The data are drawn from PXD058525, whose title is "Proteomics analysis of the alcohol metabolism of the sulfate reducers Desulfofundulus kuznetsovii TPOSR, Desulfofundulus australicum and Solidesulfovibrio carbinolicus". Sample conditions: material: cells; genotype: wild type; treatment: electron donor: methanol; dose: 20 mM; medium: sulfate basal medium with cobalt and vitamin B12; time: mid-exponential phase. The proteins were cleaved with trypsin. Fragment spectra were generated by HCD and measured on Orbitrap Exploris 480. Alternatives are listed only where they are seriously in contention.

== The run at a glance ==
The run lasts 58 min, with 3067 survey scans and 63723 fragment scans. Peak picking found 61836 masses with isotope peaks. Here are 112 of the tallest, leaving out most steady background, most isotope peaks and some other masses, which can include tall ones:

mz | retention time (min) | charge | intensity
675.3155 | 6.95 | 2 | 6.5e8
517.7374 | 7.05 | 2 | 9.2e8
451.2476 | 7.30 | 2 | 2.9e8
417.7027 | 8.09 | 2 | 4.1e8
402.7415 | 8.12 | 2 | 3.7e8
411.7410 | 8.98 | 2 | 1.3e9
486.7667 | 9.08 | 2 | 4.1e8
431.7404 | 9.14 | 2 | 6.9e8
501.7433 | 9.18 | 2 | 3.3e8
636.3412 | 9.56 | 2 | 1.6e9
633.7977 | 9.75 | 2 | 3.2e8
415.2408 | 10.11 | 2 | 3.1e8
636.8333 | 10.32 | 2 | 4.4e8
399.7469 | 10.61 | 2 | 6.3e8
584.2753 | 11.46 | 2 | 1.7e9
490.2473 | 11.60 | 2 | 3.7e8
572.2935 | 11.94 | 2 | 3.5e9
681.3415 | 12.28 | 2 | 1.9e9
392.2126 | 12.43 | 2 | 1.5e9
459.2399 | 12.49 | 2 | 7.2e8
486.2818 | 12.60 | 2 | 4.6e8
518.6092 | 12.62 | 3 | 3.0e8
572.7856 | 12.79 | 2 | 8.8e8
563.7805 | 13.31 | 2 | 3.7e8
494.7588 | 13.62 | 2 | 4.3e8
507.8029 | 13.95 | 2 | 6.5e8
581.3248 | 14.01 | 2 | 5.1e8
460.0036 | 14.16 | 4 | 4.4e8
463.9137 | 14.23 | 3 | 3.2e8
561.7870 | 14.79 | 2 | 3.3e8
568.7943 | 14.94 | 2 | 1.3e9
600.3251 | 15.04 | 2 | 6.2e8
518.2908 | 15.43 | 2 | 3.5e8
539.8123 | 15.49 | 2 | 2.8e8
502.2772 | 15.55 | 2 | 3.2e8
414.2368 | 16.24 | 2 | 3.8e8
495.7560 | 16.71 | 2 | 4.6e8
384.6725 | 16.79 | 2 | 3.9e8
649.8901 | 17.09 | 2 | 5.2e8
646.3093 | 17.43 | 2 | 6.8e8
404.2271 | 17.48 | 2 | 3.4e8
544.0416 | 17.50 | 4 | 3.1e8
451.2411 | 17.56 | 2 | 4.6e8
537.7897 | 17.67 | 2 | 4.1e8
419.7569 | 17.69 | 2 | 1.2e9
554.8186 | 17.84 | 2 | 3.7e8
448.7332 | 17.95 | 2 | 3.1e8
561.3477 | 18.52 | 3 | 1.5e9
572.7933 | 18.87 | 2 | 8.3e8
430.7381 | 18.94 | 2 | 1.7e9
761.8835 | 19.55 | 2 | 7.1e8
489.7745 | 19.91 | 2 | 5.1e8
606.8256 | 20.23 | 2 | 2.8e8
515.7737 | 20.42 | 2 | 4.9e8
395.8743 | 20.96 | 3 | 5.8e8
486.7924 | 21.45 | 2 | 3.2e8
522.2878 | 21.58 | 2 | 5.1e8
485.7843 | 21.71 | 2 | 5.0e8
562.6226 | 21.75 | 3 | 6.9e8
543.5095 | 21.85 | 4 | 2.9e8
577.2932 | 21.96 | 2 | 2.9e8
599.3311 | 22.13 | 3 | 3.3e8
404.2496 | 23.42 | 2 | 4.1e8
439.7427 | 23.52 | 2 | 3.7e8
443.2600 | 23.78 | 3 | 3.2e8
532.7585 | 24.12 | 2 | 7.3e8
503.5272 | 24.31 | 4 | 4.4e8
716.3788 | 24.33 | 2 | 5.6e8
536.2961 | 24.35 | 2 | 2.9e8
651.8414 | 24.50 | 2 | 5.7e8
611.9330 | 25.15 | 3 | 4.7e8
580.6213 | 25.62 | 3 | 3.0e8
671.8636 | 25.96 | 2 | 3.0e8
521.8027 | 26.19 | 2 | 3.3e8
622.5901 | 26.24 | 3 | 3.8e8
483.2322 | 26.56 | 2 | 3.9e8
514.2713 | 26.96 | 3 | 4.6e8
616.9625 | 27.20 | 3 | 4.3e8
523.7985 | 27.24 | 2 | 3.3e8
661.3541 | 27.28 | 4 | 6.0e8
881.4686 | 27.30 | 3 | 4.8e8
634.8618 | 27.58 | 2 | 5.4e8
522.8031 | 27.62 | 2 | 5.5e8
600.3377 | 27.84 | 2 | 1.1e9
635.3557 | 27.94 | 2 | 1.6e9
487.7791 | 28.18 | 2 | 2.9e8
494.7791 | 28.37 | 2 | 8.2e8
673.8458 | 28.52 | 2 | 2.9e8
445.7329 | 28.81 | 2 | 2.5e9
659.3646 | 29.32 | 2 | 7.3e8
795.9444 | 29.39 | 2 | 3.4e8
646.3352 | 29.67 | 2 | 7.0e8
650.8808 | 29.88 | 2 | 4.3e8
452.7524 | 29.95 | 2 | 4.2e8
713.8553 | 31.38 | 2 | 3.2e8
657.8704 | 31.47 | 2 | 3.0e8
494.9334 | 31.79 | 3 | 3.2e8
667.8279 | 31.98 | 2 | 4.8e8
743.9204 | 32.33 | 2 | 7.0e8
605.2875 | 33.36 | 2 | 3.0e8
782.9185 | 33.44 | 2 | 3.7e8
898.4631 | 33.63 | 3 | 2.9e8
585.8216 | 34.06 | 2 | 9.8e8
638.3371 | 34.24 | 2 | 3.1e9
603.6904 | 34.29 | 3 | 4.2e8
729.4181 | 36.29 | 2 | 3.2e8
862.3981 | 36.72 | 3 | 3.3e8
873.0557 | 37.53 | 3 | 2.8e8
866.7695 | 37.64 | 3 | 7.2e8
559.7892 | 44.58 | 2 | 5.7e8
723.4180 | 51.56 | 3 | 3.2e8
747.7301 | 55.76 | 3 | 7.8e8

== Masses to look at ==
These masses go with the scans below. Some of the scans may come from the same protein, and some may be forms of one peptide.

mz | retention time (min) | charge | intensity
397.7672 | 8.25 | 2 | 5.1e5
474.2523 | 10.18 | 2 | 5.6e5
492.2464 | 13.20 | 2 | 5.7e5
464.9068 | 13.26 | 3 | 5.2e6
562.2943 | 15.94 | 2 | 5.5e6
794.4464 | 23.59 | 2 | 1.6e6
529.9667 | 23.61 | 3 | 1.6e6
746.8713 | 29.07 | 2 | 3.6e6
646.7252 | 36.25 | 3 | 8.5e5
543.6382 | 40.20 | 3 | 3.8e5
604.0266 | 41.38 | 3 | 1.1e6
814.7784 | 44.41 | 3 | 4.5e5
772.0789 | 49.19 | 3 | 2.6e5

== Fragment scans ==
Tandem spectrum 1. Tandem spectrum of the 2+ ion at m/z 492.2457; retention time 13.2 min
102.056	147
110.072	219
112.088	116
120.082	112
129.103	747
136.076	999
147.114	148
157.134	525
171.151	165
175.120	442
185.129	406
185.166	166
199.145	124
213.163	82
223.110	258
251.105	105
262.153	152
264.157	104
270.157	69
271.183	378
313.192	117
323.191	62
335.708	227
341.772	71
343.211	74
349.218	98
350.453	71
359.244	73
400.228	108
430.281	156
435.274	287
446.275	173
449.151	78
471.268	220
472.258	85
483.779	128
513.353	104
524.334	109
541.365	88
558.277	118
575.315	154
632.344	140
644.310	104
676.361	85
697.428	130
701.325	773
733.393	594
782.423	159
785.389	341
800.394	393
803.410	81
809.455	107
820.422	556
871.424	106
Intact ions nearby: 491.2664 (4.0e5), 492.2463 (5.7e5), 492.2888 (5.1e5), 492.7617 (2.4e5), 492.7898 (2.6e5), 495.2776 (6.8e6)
Candidate peptides:
1) YSGTESLAR (confidence 99%)
From: Phosphoglucosamine mutase (glmM, A0A4P6HRG0, Solidesulfovibrio carbinolicus)
What each peak is: 175.120 [y1], 359.244 [y3], 446.275 [y4], 575.315 [y5], 676.361 [y6], 733.393 [y7], 820.422 [y8], 251.105 [b2], 803.410 [y8-NH3], 223.110 [a2], 102.056 [E immonium], 112.088 [R-NH3 immonium], 136.076 [Y immonium]
Probably co-isolated: LAVGGDEPAR (2+), giving 185.129 [b2], 343.211 [y3], 472.258 [y4], 701.325 [y7], 800.394 [y8]

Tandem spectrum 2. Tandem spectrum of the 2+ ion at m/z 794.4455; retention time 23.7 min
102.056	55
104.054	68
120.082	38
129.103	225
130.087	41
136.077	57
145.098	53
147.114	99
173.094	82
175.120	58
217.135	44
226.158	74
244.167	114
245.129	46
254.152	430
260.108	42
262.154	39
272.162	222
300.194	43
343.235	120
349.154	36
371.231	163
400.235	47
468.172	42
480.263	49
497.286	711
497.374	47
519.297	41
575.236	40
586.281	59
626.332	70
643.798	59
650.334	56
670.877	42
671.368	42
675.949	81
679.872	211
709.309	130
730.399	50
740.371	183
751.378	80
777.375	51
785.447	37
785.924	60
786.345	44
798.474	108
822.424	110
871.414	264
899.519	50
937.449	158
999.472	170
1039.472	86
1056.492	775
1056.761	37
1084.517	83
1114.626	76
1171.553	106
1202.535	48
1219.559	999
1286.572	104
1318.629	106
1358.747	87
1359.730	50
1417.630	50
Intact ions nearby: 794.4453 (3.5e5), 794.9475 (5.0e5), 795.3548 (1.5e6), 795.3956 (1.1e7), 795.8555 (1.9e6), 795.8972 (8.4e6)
Candidate peptides:
1) KTPFSQTPAIEAAVK (confidence 90%)
From: Phosphoglucosamine mutase (glmM, A0A4P6HRG0, Solidesulfovibrio carbinolicus)
What each peak is: 147.114 [y1], 798.474 [y8], 899.519 [y9], 1114.626 [y11], 1358.747 [y13], 679.872 [y13²⁺], 730.399 [y14²⁺], 129.103 [y1-H2O], 130.087 [y1-NH3], 300.194 [y3-NH3], 371.231 [y4-NH3], 670.877 [y13-H2O²⁺], 671.368 [y13-NH3²⁺], 785.447 [prec-H2O²⁺], 785.924 [prec-NH3²⁺], 102.056 [E immonium], 120.082 [F immonium]
Probably co-isolated: ASLVYGQMNEPPGAR (2+), giving 175.120 [y1], 272.162 [b3], 400.235 [y4], 497.286 [y5], 626.332 [y6], 740.371 [y7], 871.414 [y8], 999.472 [y9], 1056.492 [y10], 1219.559 [y11], 1318.629 [y12]

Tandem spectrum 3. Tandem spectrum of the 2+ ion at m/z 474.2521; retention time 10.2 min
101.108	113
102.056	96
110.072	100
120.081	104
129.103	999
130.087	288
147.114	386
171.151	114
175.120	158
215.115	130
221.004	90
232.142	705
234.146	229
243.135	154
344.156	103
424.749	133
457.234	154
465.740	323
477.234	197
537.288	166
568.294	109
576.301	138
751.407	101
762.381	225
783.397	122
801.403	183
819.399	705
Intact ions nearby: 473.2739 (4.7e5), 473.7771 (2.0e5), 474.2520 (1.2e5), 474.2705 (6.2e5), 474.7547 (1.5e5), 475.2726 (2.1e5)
Candidate peptides:
1) KGWVNSEK (confidence 99%)
From: Ribonuclease H (rnhA, A0A4P6HMN7, Solidesulfovibrio carbinolicus)
What each peak is: 147.114 [y1], 477.234 [y4], 576.301 [y5], 762.381 [y6], 819.399 [y7], 801.403 [b7], 129.103 [y1-H2O], 130.087 [y1-NH3], 568.294 [b5-NH3], 101.108 [a1], 465.740 [prec-NH3²⁺], 102.056 [E immonium]

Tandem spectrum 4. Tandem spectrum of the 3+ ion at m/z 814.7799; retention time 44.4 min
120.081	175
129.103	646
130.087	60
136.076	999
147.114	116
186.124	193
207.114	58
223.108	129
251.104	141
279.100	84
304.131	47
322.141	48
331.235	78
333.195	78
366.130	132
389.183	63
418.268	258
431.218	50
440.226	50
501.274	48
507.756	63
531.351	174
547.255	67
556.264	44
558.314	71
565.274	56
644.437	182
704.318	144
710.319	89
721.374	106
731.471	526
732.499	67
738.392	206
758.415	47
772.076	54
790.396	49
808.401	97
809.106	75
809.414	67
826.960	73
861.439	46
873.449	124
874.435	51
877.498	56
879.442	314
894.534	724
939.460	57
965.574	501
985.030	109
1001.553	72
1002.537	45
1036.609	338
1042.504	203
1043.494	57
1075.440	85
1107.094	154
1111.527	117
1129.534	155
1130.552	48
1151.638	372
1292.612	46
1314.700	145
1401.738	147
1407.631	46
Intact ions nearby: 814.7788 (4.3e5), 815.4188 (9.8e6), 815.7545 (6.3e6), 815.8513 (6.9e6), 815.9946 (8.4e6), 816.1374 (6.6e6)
Candidate peptides:
1) KTPFSQTPAIEAAVKDAEAALAGR (confidence 90%)
From: Phosphoglucosamine mutase (glmM, A0A4P6HRG0, Solidesulfovibrio carbinolicus)
What each peak is: 758.415 [y8], 873.449 [y9], 1001.553 [y10], 501.274 [y10²⁺], 826.960 [y17²⁺], 877.498 [y18²⁺], 985.030 [y20²⁺], 1107.094 [y22²⁺], 738.392 [y22³⁺], 772.076 [y23³⁺], 790.396 [b7], 809.106 [prec-NH3³⁺], 120.081 [F immonium]
Probably co-isolated: FGKPGAYSAYSYDAAYSLLSAIK (3+), giving 147.114 [y1], 331.235 [y3], 333.195 [b3], 418.268 [y4], 531.351 [y5], 644.437 [y6], 721.374 [b7], 731.471 [y7], 808.401 [b8], 879.442 [b9], 894.534 [y8], 965.574 [y9], 1036.609 [y10], 1042.504 [b10], 1129.534 [b11], 1151.638 [y11], 1292.612 [b12], 1314.700 [y12], 1401.738 [y13], 1407.631 [b13]

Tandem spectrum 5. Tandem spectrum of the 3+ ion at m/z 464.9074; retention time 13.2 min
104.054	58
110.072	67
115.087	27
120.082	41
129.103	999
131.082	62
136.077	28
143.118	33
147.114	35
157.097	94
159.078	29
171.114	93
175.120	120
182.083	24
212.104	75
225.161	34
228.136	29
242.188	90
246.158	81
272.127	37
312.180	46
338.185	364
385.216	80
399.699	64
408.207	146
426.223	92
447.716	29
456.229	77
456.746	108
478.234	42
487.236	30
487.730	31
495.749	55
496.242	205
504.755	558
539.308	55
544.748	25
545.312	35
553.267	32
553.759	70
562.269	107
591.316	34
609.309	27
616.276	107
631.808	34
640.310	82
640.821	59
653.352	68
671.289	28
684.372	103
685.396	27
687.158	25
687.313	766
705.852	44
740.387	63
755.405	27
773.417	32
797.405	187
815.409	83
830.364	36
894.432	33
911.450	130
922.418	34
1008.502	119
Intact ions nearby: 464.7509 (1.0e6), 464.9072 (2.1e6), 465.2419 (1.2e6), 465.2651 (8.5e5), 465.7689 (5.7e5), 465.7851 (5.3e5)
Candidate peptides:
1) IGVDPNGSNINHR (confidence 99%)
From: Phosphoglucosamine mutase (glmM, A0A4P6HRG0, Solidesulfovibrio carbinolicus)
What each peak is: 175.120 [y1], 312.180 [y2], 426.223 [y3], 539.308 [y4], 653.352 [y5], 740.387 [y6], 797.405 [y7], 911.450 [y8], 456.229 [y8²⁺], 1008.502 [y9], 504.755 [y9²⁺], 562.269 [y10²⁺], 408.207 [y11³⁺], 640.310 [y12²⁺], 171.114 [b2], 447.716 [y8-NH3²⁺], 495.749 [y9-H2O²⁺], 496.242 [y9-NH3²⁺], 553.267 [y10-H2O²⁺], 553.759 [y10-NH3²⁺], 143.118 [a2], 242.188 [a3], 272.127 [int. GVD], 110.072 [H immonium]

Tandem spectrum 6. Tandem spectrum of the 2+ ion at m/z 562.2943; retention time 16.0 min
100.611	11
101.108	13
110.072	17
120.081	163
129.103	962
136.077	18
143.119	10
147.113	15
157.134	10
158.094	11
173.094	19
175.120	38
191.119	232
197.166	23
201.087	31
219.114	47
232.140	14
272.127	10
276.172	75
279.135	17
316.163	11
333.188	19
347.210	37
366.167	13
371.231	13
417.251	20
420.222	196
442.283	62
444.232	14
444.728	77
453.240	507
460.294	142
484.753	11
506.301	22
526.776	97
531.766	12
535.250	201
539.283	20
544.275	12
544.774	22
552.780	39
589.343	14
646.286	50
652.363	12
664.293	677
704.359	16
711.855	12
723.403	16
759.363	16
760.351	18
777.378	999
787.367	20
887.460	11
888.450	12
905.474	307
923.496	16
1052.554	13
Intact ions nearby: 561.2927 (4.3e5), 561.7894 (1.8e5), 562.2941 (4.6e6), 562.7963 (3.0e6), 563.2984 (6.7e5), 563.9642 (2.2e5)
Candidate peptides:
1) AFKLEDSTGR (confidence 99%)
From: Phosphoglucosamine mutase (glmM, A0A4P6HRG0, Solidesulfovibrio carbinolicus)
What each peak is: 175.120 [y1], 232.140 [y2], 333.188 [y3], 420.222 [y4], 535.250 [y5], 664.293 [y6], 777.378 [y7], 905.474 [y8], 453.240 [y8²⁺], 526.776 [y9²⁺], 219.114 [b2], 347.210 [b3], 460.294 [b4], 589.343 [b5], 704.359 [b6], 158.094 [y1-NH3], 316.163 [y3-NH3], 646.286 [y6-H2O], 759.363 [y7-H2O], 760.351 [y7-NH3], 887.460 [y8-H2O], 888.450 [y8-NH3], 444.232 [y8-H2O²⁺], 444.728 [y8-NH3²⁺], 442.283 [b4-H2O], 191.119 [a2], 276.172 [int. FK], 371.231 [int. KLE], 101.108 [K immonium], 120.081 [F immonium]

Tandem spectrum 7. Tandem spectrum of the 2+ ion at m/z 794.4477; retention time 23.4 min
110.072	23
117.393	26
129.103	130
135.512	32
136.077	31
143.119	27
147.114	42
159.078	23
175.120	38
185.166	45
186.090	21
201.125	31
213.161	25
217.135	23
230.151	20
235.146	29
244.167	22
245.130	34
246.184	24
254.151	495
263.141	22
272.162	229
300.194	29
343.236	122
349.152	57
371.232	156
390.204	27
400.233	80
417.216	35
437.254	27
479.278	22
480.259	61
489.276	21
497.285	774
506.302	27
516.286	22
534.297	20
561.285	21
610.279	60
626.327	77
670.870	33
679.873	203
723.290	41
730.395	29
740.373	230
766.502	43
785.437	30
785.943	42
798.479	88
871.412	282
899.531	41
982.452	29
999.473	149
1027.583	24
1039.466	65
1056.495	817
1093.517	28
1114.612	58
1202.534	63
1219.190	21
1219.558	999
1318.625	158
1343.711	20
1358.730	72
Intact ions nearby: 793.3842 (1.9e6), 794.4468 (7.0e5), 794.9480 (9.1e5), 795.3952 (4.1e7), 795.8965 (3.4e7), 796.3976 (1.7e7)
Same precursor as scan 2 and at about the same time. The peaks in common include scan 2's y1, y8, y9, y11, y13, y13²⁺ and y14²⁺.
Candidate peptides:
1) KTPFSQTPAIEAAVK (confidence 90%)
From: Phosphoglucosamine mutase (glmM, A0A4P6HRG0, Solidesulfovibrio carbinolicus)
What each peak is: 147.114 [y1], 246.184 [y2], 798.479 [y8], 899.531 [y9], 1027.583 [y10], 1114.612 [y11], 1358.730 [y13], 679.873 [y13²⁺], 730.395 [y14²⁺], 230.151 [b2], 129.103 [y1-H2O], 300.194 [y3-NH3], 371.232 [y4-NH3], 670.870 [y13-H2O²⁺], 785.437 [prec-H2O²⁺], 785.943 [prec-NH3²⁺]
Probably co-isolated: ASLVYGQMNEPPGAR (2+), giving 159.078 [b2], 175.120 [y1], 272.162 [b3], 400.233 [y4], 497.285 [y5], 534.297 [b5], 626.327 [y6], 740.373 [y7], 871.412 [y8], 999.473 [y9], 1056.495 [y10], 1219.558 [y11], 1318.625 [y12]

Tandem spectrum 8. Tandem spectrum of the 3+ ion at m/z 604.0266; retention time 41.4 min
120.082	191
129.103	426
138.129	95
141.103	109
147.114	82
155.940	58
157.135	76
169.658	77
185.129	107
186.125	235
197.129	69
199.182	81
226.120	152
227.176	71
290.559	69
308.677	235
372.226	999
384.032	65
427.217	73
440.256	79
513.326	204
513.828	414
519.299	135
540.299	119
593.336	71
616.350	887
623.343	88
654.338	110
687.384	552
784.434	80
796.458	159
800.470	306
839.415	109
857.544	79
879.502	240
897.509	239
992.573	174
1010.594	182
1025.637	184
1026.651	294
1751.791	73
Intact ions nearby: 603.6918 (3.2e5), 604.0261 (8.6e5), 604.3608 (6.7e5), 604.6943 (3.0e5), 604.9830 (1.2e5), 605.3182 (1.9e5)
Candidate peptides:
1) GKPLSELATLLAPFPQK (confidence 99%)
From: Phosphoglucosamine mutase (glmM, A0A4P6HRG0, Solidesulfovibrio carbinolicus)
What each peak is: 147.114 [y1], 372.226 [y3], 519.299 [y4], 616.350 [y5], 308.677 [y5²⁺], 687.384 [y6], 800.470 [y7], 186.125 [b2], 796.458 [b8], 897.509 [b9], 1010.594 [b10], 129.103 [y1-H2O], 879.502 [b9-H2O], 440.256 [b9-H2O²⁺], 157.135 [int. LA-CO], 185.129 [int. LA], 199.182 [int. LL-CO], 226.120 [int. PQ], 227.176 [int. LL], 120.082 [F immonium]

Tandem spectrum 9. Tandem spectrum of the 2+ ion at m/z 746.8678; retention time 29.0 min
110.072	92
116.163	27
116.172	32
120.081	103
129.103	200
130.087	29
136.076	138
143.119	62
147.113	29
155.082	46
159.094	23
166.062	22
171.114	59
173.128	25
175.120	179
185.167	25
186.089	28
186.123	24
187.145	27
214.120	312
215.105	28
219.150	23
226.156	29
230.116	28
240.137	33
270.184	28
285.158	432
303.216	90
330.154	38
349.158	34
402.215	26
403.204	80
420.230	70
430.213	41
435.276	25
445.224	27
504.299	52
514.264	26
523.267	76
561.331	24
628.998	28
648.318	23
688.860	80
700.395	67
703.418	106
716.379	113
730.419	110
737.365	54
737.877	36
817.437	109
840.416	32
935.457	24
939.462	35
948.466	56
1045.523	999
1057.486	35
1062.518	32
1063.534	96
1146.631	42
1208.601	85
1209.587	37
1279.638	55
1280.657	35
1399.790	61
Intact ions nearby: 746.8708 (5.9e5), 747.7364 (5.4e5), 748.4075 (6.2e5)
Candidate peptides:
1) VNAYPMTPDVVMR (confidence 90%)
From: Phosphoglucosamine mutase (glmM, A0A4P6HRG0, Solidesulfovibrio carbinolicus)
What each peak is: 175.120 [y1], 504.299 [y4], 716.379 [y6], 817.437 [y7], 948.466 [y8], 1045.523 [y9], 523.267 [y9²⁺], 1208.601 [y10], 1279.638 [y11], 214.120 [b2], 285.158 [b3], 514.264 [y9-H2O²⁺], 430.213 [b4-H2O], 186.123 [a2], 737.877 [prec-H2O²⁺], 186.089 [int. NA], 215.105 [int. DV], 136.076 [Y immonium]

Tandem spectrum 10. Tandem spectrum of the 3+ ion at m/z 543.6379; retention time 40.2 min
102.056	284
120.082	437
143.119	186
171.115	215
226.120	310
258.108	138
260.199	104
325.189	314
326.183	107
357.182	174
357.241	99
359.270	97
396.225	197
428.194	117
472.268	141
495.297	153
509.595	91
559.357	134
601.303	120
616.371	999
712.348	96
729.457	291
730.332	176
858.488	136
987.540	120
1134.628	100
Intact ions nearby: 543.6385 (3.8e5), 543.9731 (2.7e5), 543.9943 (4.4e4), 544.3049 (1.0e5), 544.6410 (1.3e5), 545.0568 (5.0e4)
Candidate peptides:
1) VAPQVFEELGAEVIK (confidence 99%)
From: Phosphoglucosamine mutase (glmM, A0A4P6HRG0, Solidesulfovibrio carbinolicus)
What each peak is: 260.199 [y2], 359.270 [y3], 559.357 [y5], 616.371 [y6], 729.457 [y7], 858.488 [y8], 987.540 [y9], 1134.628 [y10], 171.115 [b2], 396.225 [b4], 495.297 [b5], 143.119 [a2], 226.120 [int. PQ], 258.108 [int. GAE], 325.189 [int. PQV], 357.182 [int. GAEV], 601.303 [int. PQVFE], 102.056 [E immonium], 120.082 [F immonium]

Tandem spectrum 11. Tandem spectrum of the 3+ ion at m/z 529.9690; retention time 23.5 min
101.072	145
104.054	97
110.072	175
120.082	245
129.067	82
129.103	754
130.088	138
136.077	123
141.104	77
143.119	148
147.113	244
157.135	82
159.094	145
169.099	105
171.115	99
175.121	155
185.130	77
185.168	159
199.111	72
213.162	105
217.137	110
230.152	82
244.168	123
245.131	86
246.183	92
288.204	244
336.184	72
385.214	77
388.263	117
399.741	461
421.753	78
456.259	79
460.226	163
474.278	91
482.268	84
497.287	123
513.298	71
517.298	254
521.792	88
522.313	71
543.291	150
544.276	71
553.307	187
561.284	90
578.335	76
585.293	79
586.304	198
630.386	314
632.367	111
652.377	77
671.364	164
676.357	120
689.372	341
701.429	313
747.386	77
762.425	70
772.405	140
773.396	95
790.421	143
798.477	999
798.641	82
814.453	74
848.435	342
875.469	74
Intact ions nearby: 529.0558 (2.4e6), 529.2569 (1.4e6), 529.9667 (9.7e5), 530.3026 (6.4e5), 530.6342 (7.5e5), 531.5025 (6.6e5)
The same neutral mass as scan 7, at another charge and at about the same time. Recurring here: scan 7's b2, y1, y2 and y8.
Candidate peptides:
1) KTPFSQTPAIEAAVK (confidence 99%)
From: Phosphoglucosamine mutase (glmM, A0A4P6HRG0, Solidesulfovibrio carbinolicus)
What each peak is: 147.113 [y1], 246.183 [y2], 388.263 [y4], 517.298 [y5], 630.386 [y6], 701.429 [y7], 798.477 [y8], 399.741 [y8²⁺], 230.152 [b2], 474.278 [b4], 689.372 [b6], 790.421 [b7], 129.103 [y1-H2O], 130.088 [y1-NH3], 456.259 [b4-H2O], 543.291 [b5-H2O], 544.276 [b5-NH3], 671.364 [b6-H2O], 336.184 [b6-H2O²⁺], 772.405 [b7-H2O], 773.396 [b7-NH3], 762.425 [a7], 141.104 [int. PA-CO], 143.119 [int. AV-CO], 157.135 [int. AI-CO], 169.099 [int. PA], 171.115 [int. AV], 185.130 [int. AI], 199.111 [int. TP], 217.137 [int. PF-CO], 245.131 [int. PF], 385.214 [int. AIEA], 460.226 [int. PFSQ], 482.268 [int. PAIEA], 553.307 [int. PAIEAA], 101.072 [Q immonium], 120.082 [F immonium]

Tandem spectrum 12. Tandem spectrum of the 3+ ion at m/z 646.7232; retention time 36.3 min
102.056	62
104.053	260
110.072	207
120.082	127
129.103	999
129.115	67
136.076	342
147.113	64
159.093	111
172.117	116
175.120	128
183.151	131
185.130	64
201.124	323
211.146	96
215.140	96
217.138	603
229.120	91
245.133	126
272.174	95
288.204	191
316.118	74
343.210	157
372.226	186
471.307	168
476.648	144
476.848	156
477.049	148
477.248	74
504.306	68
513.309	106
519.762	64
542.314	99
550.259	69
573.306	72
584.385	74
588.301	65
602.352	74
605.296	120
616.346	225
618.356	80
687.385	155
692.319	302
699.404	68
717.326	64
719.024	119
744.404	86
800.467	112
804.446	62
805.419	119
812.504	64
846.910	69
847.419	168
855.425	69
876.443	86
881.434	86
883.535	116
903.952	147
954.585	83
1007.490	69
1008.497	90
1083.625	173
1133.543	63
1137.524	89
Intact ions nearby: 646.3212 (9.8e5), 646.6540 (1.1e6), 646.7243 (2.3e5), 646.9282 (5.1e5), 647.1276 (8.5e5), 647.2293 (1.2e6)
Compared with scan 8, the neutral mass is about 128.09 Da heavier. The peaks in common include scan 8's y1, y3, y5, y6 and y7.
Candidate peptides:
1) KGKPLSELATLLAPFPQK (confidence 90%)
From: Phosphoglucosamine mutase (glmM, A0A4P6HRG0, Solidesulfovibrio carbinolicus)
What each peak is: 147.113 [y1], 372.226 [y3], 616.346 [y5], 687.385 [y6], 800.467 [y7], 542.314 [y15³⁺], 513.309 [b10²⁺], 129.103 [y1-H2O], 804.446 [y15-NH3²⁺], 504.306 [b10-H2O²⁺], 102.056 [E immonium], 120.082 [F immonium]

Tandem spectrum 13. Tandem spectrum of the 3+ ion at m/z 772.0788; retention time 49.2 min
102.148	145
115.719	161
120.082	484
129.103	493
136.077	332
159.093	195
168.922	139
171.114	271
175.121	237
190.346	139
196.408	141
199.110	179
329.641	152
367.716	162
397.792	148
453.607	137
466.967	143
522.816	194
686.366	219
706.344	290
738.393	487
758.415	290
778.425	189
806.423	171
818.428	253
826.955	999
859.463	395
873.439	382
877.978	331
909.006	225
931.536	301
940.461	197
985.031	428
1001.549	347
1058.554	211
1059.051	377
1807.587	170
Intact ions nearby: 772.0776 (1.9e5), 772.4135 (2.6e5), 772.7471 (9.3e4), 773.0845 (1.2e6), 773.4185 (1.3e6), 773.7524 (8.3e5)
Compared with scan 4, this peptide measures about 128.10 Da lighter. Recurring here: scan 4's y8, y9, y10, y17²⁺, y20²⁺ and y22³⁺.
Candidate peptides:
1) TPFSQTPAIEAAVKDAEAALAGR (confidence 90%)
From: Phosphoglucosamine mutase (glmM, A0A4P6HRG0, Solidesulfovibrio carbinolicus)
What each peak is: 175.121 [y1], 758.415 [y8], 873.439 [y9], 1001.549 [y10], 686.366 [y14²⁺], 778.425 [y16²⁺], 826.955 [y17²⁺], 985.031 [y20²⁺], 1058.554 [y21²⁺], 738.393 [y22³⁺], 199.110 [b2], 818.428 [y17-NH3²⁺], 171.114 [a2], 120.082 [F immonium], 1059.051 [y21²⁺ iso1]

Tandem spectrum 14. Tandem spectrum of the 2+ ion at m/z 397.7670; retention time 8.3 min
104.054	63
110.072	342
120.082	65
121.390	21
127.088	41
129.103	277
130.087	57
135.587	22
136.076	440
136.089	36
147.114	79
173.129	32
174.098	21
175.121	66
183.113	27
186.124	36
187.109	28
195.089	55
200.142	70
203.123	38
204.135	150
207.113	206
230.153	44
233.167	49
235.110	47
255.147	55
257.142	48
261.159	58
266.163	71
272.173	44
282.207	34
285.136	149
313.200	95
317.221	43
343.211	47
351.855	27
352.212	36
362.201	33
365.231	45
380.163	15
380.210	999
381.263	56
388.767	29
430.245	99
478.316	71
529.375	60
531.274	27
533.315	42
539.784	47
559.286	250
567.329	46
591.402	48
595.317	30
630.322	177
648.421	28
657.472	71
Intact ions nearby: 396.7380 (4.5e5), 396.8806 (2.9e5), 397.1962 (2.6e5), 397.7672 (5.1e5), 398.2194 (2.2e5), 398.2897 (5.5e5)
Candidate peptides:
1) HKVLIGK (confidence 95%)
From: Phosphoglucosamine mutase (glmM, A0A4P6HRG0, Solidesulfovibrio carbinolicus)
What each peak is: 147.114 [y1], 204.135 [y2], 317.221 [y3], 529.375 [y5], 657.472 [y6], 266.163 [b2], 365.231 [b3], 478.316 [b4], 591.402 [b5], 648.421 [b6], 129.103 [y1-H2O], 130.087 [y1-NH3], 186.124 [y2-H2O], 187.109 [y2-NH3], 388.767 [prec-H2O²⁺], 110.072 [H immonium]

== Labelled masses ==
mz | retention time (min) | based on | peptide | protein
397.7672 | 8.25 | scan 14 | HKVLIGK | glmM
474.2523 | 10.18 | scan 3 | KGWVNSEK | rnhA
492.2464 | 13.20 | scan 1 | YSGTESLAR | glmM
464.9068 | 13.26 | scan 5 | IGVDPNGSNINHR | glmM
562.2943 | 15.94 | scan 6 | AFKLEDSTGR | glmM
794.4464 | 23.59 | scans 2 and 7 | KTPFSQTPAIEAAVK | glmM
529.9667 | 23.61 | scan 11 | KTPFSQTPAIEAAVK | glmM
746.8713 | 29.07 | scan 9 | VNAYPMTPDVVMR | glmM
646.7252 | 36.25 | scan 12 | KGKPLSELATLLAPFPQK | glmM
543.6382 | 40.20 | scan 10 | VAPQVFEELGAEVIK | glmM
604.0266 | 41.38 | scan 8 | GKPLSELATLLAPFPQK | glmM
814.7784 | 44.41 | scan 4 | KTPFSQTPAIEAAVKDAEAALAGR | glmM
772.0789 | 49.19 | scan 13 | TPFSQTPAIEAAVKDAEAALAGR | glmM

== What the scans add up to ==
- Scans 1, 2, 4, 5, 6, 7, 8, 9, 10, 11, 12, 13 and 14: 11 peptides of Phosphoglucosamine mutase (glmM, A0A4P6HRG0, Solidesulfovibrio carbinolicus). These scans cover residues 15-27, 43-49, 151-160, 192-219, 359-376, 385-408 and 415-423 of its 450 residues.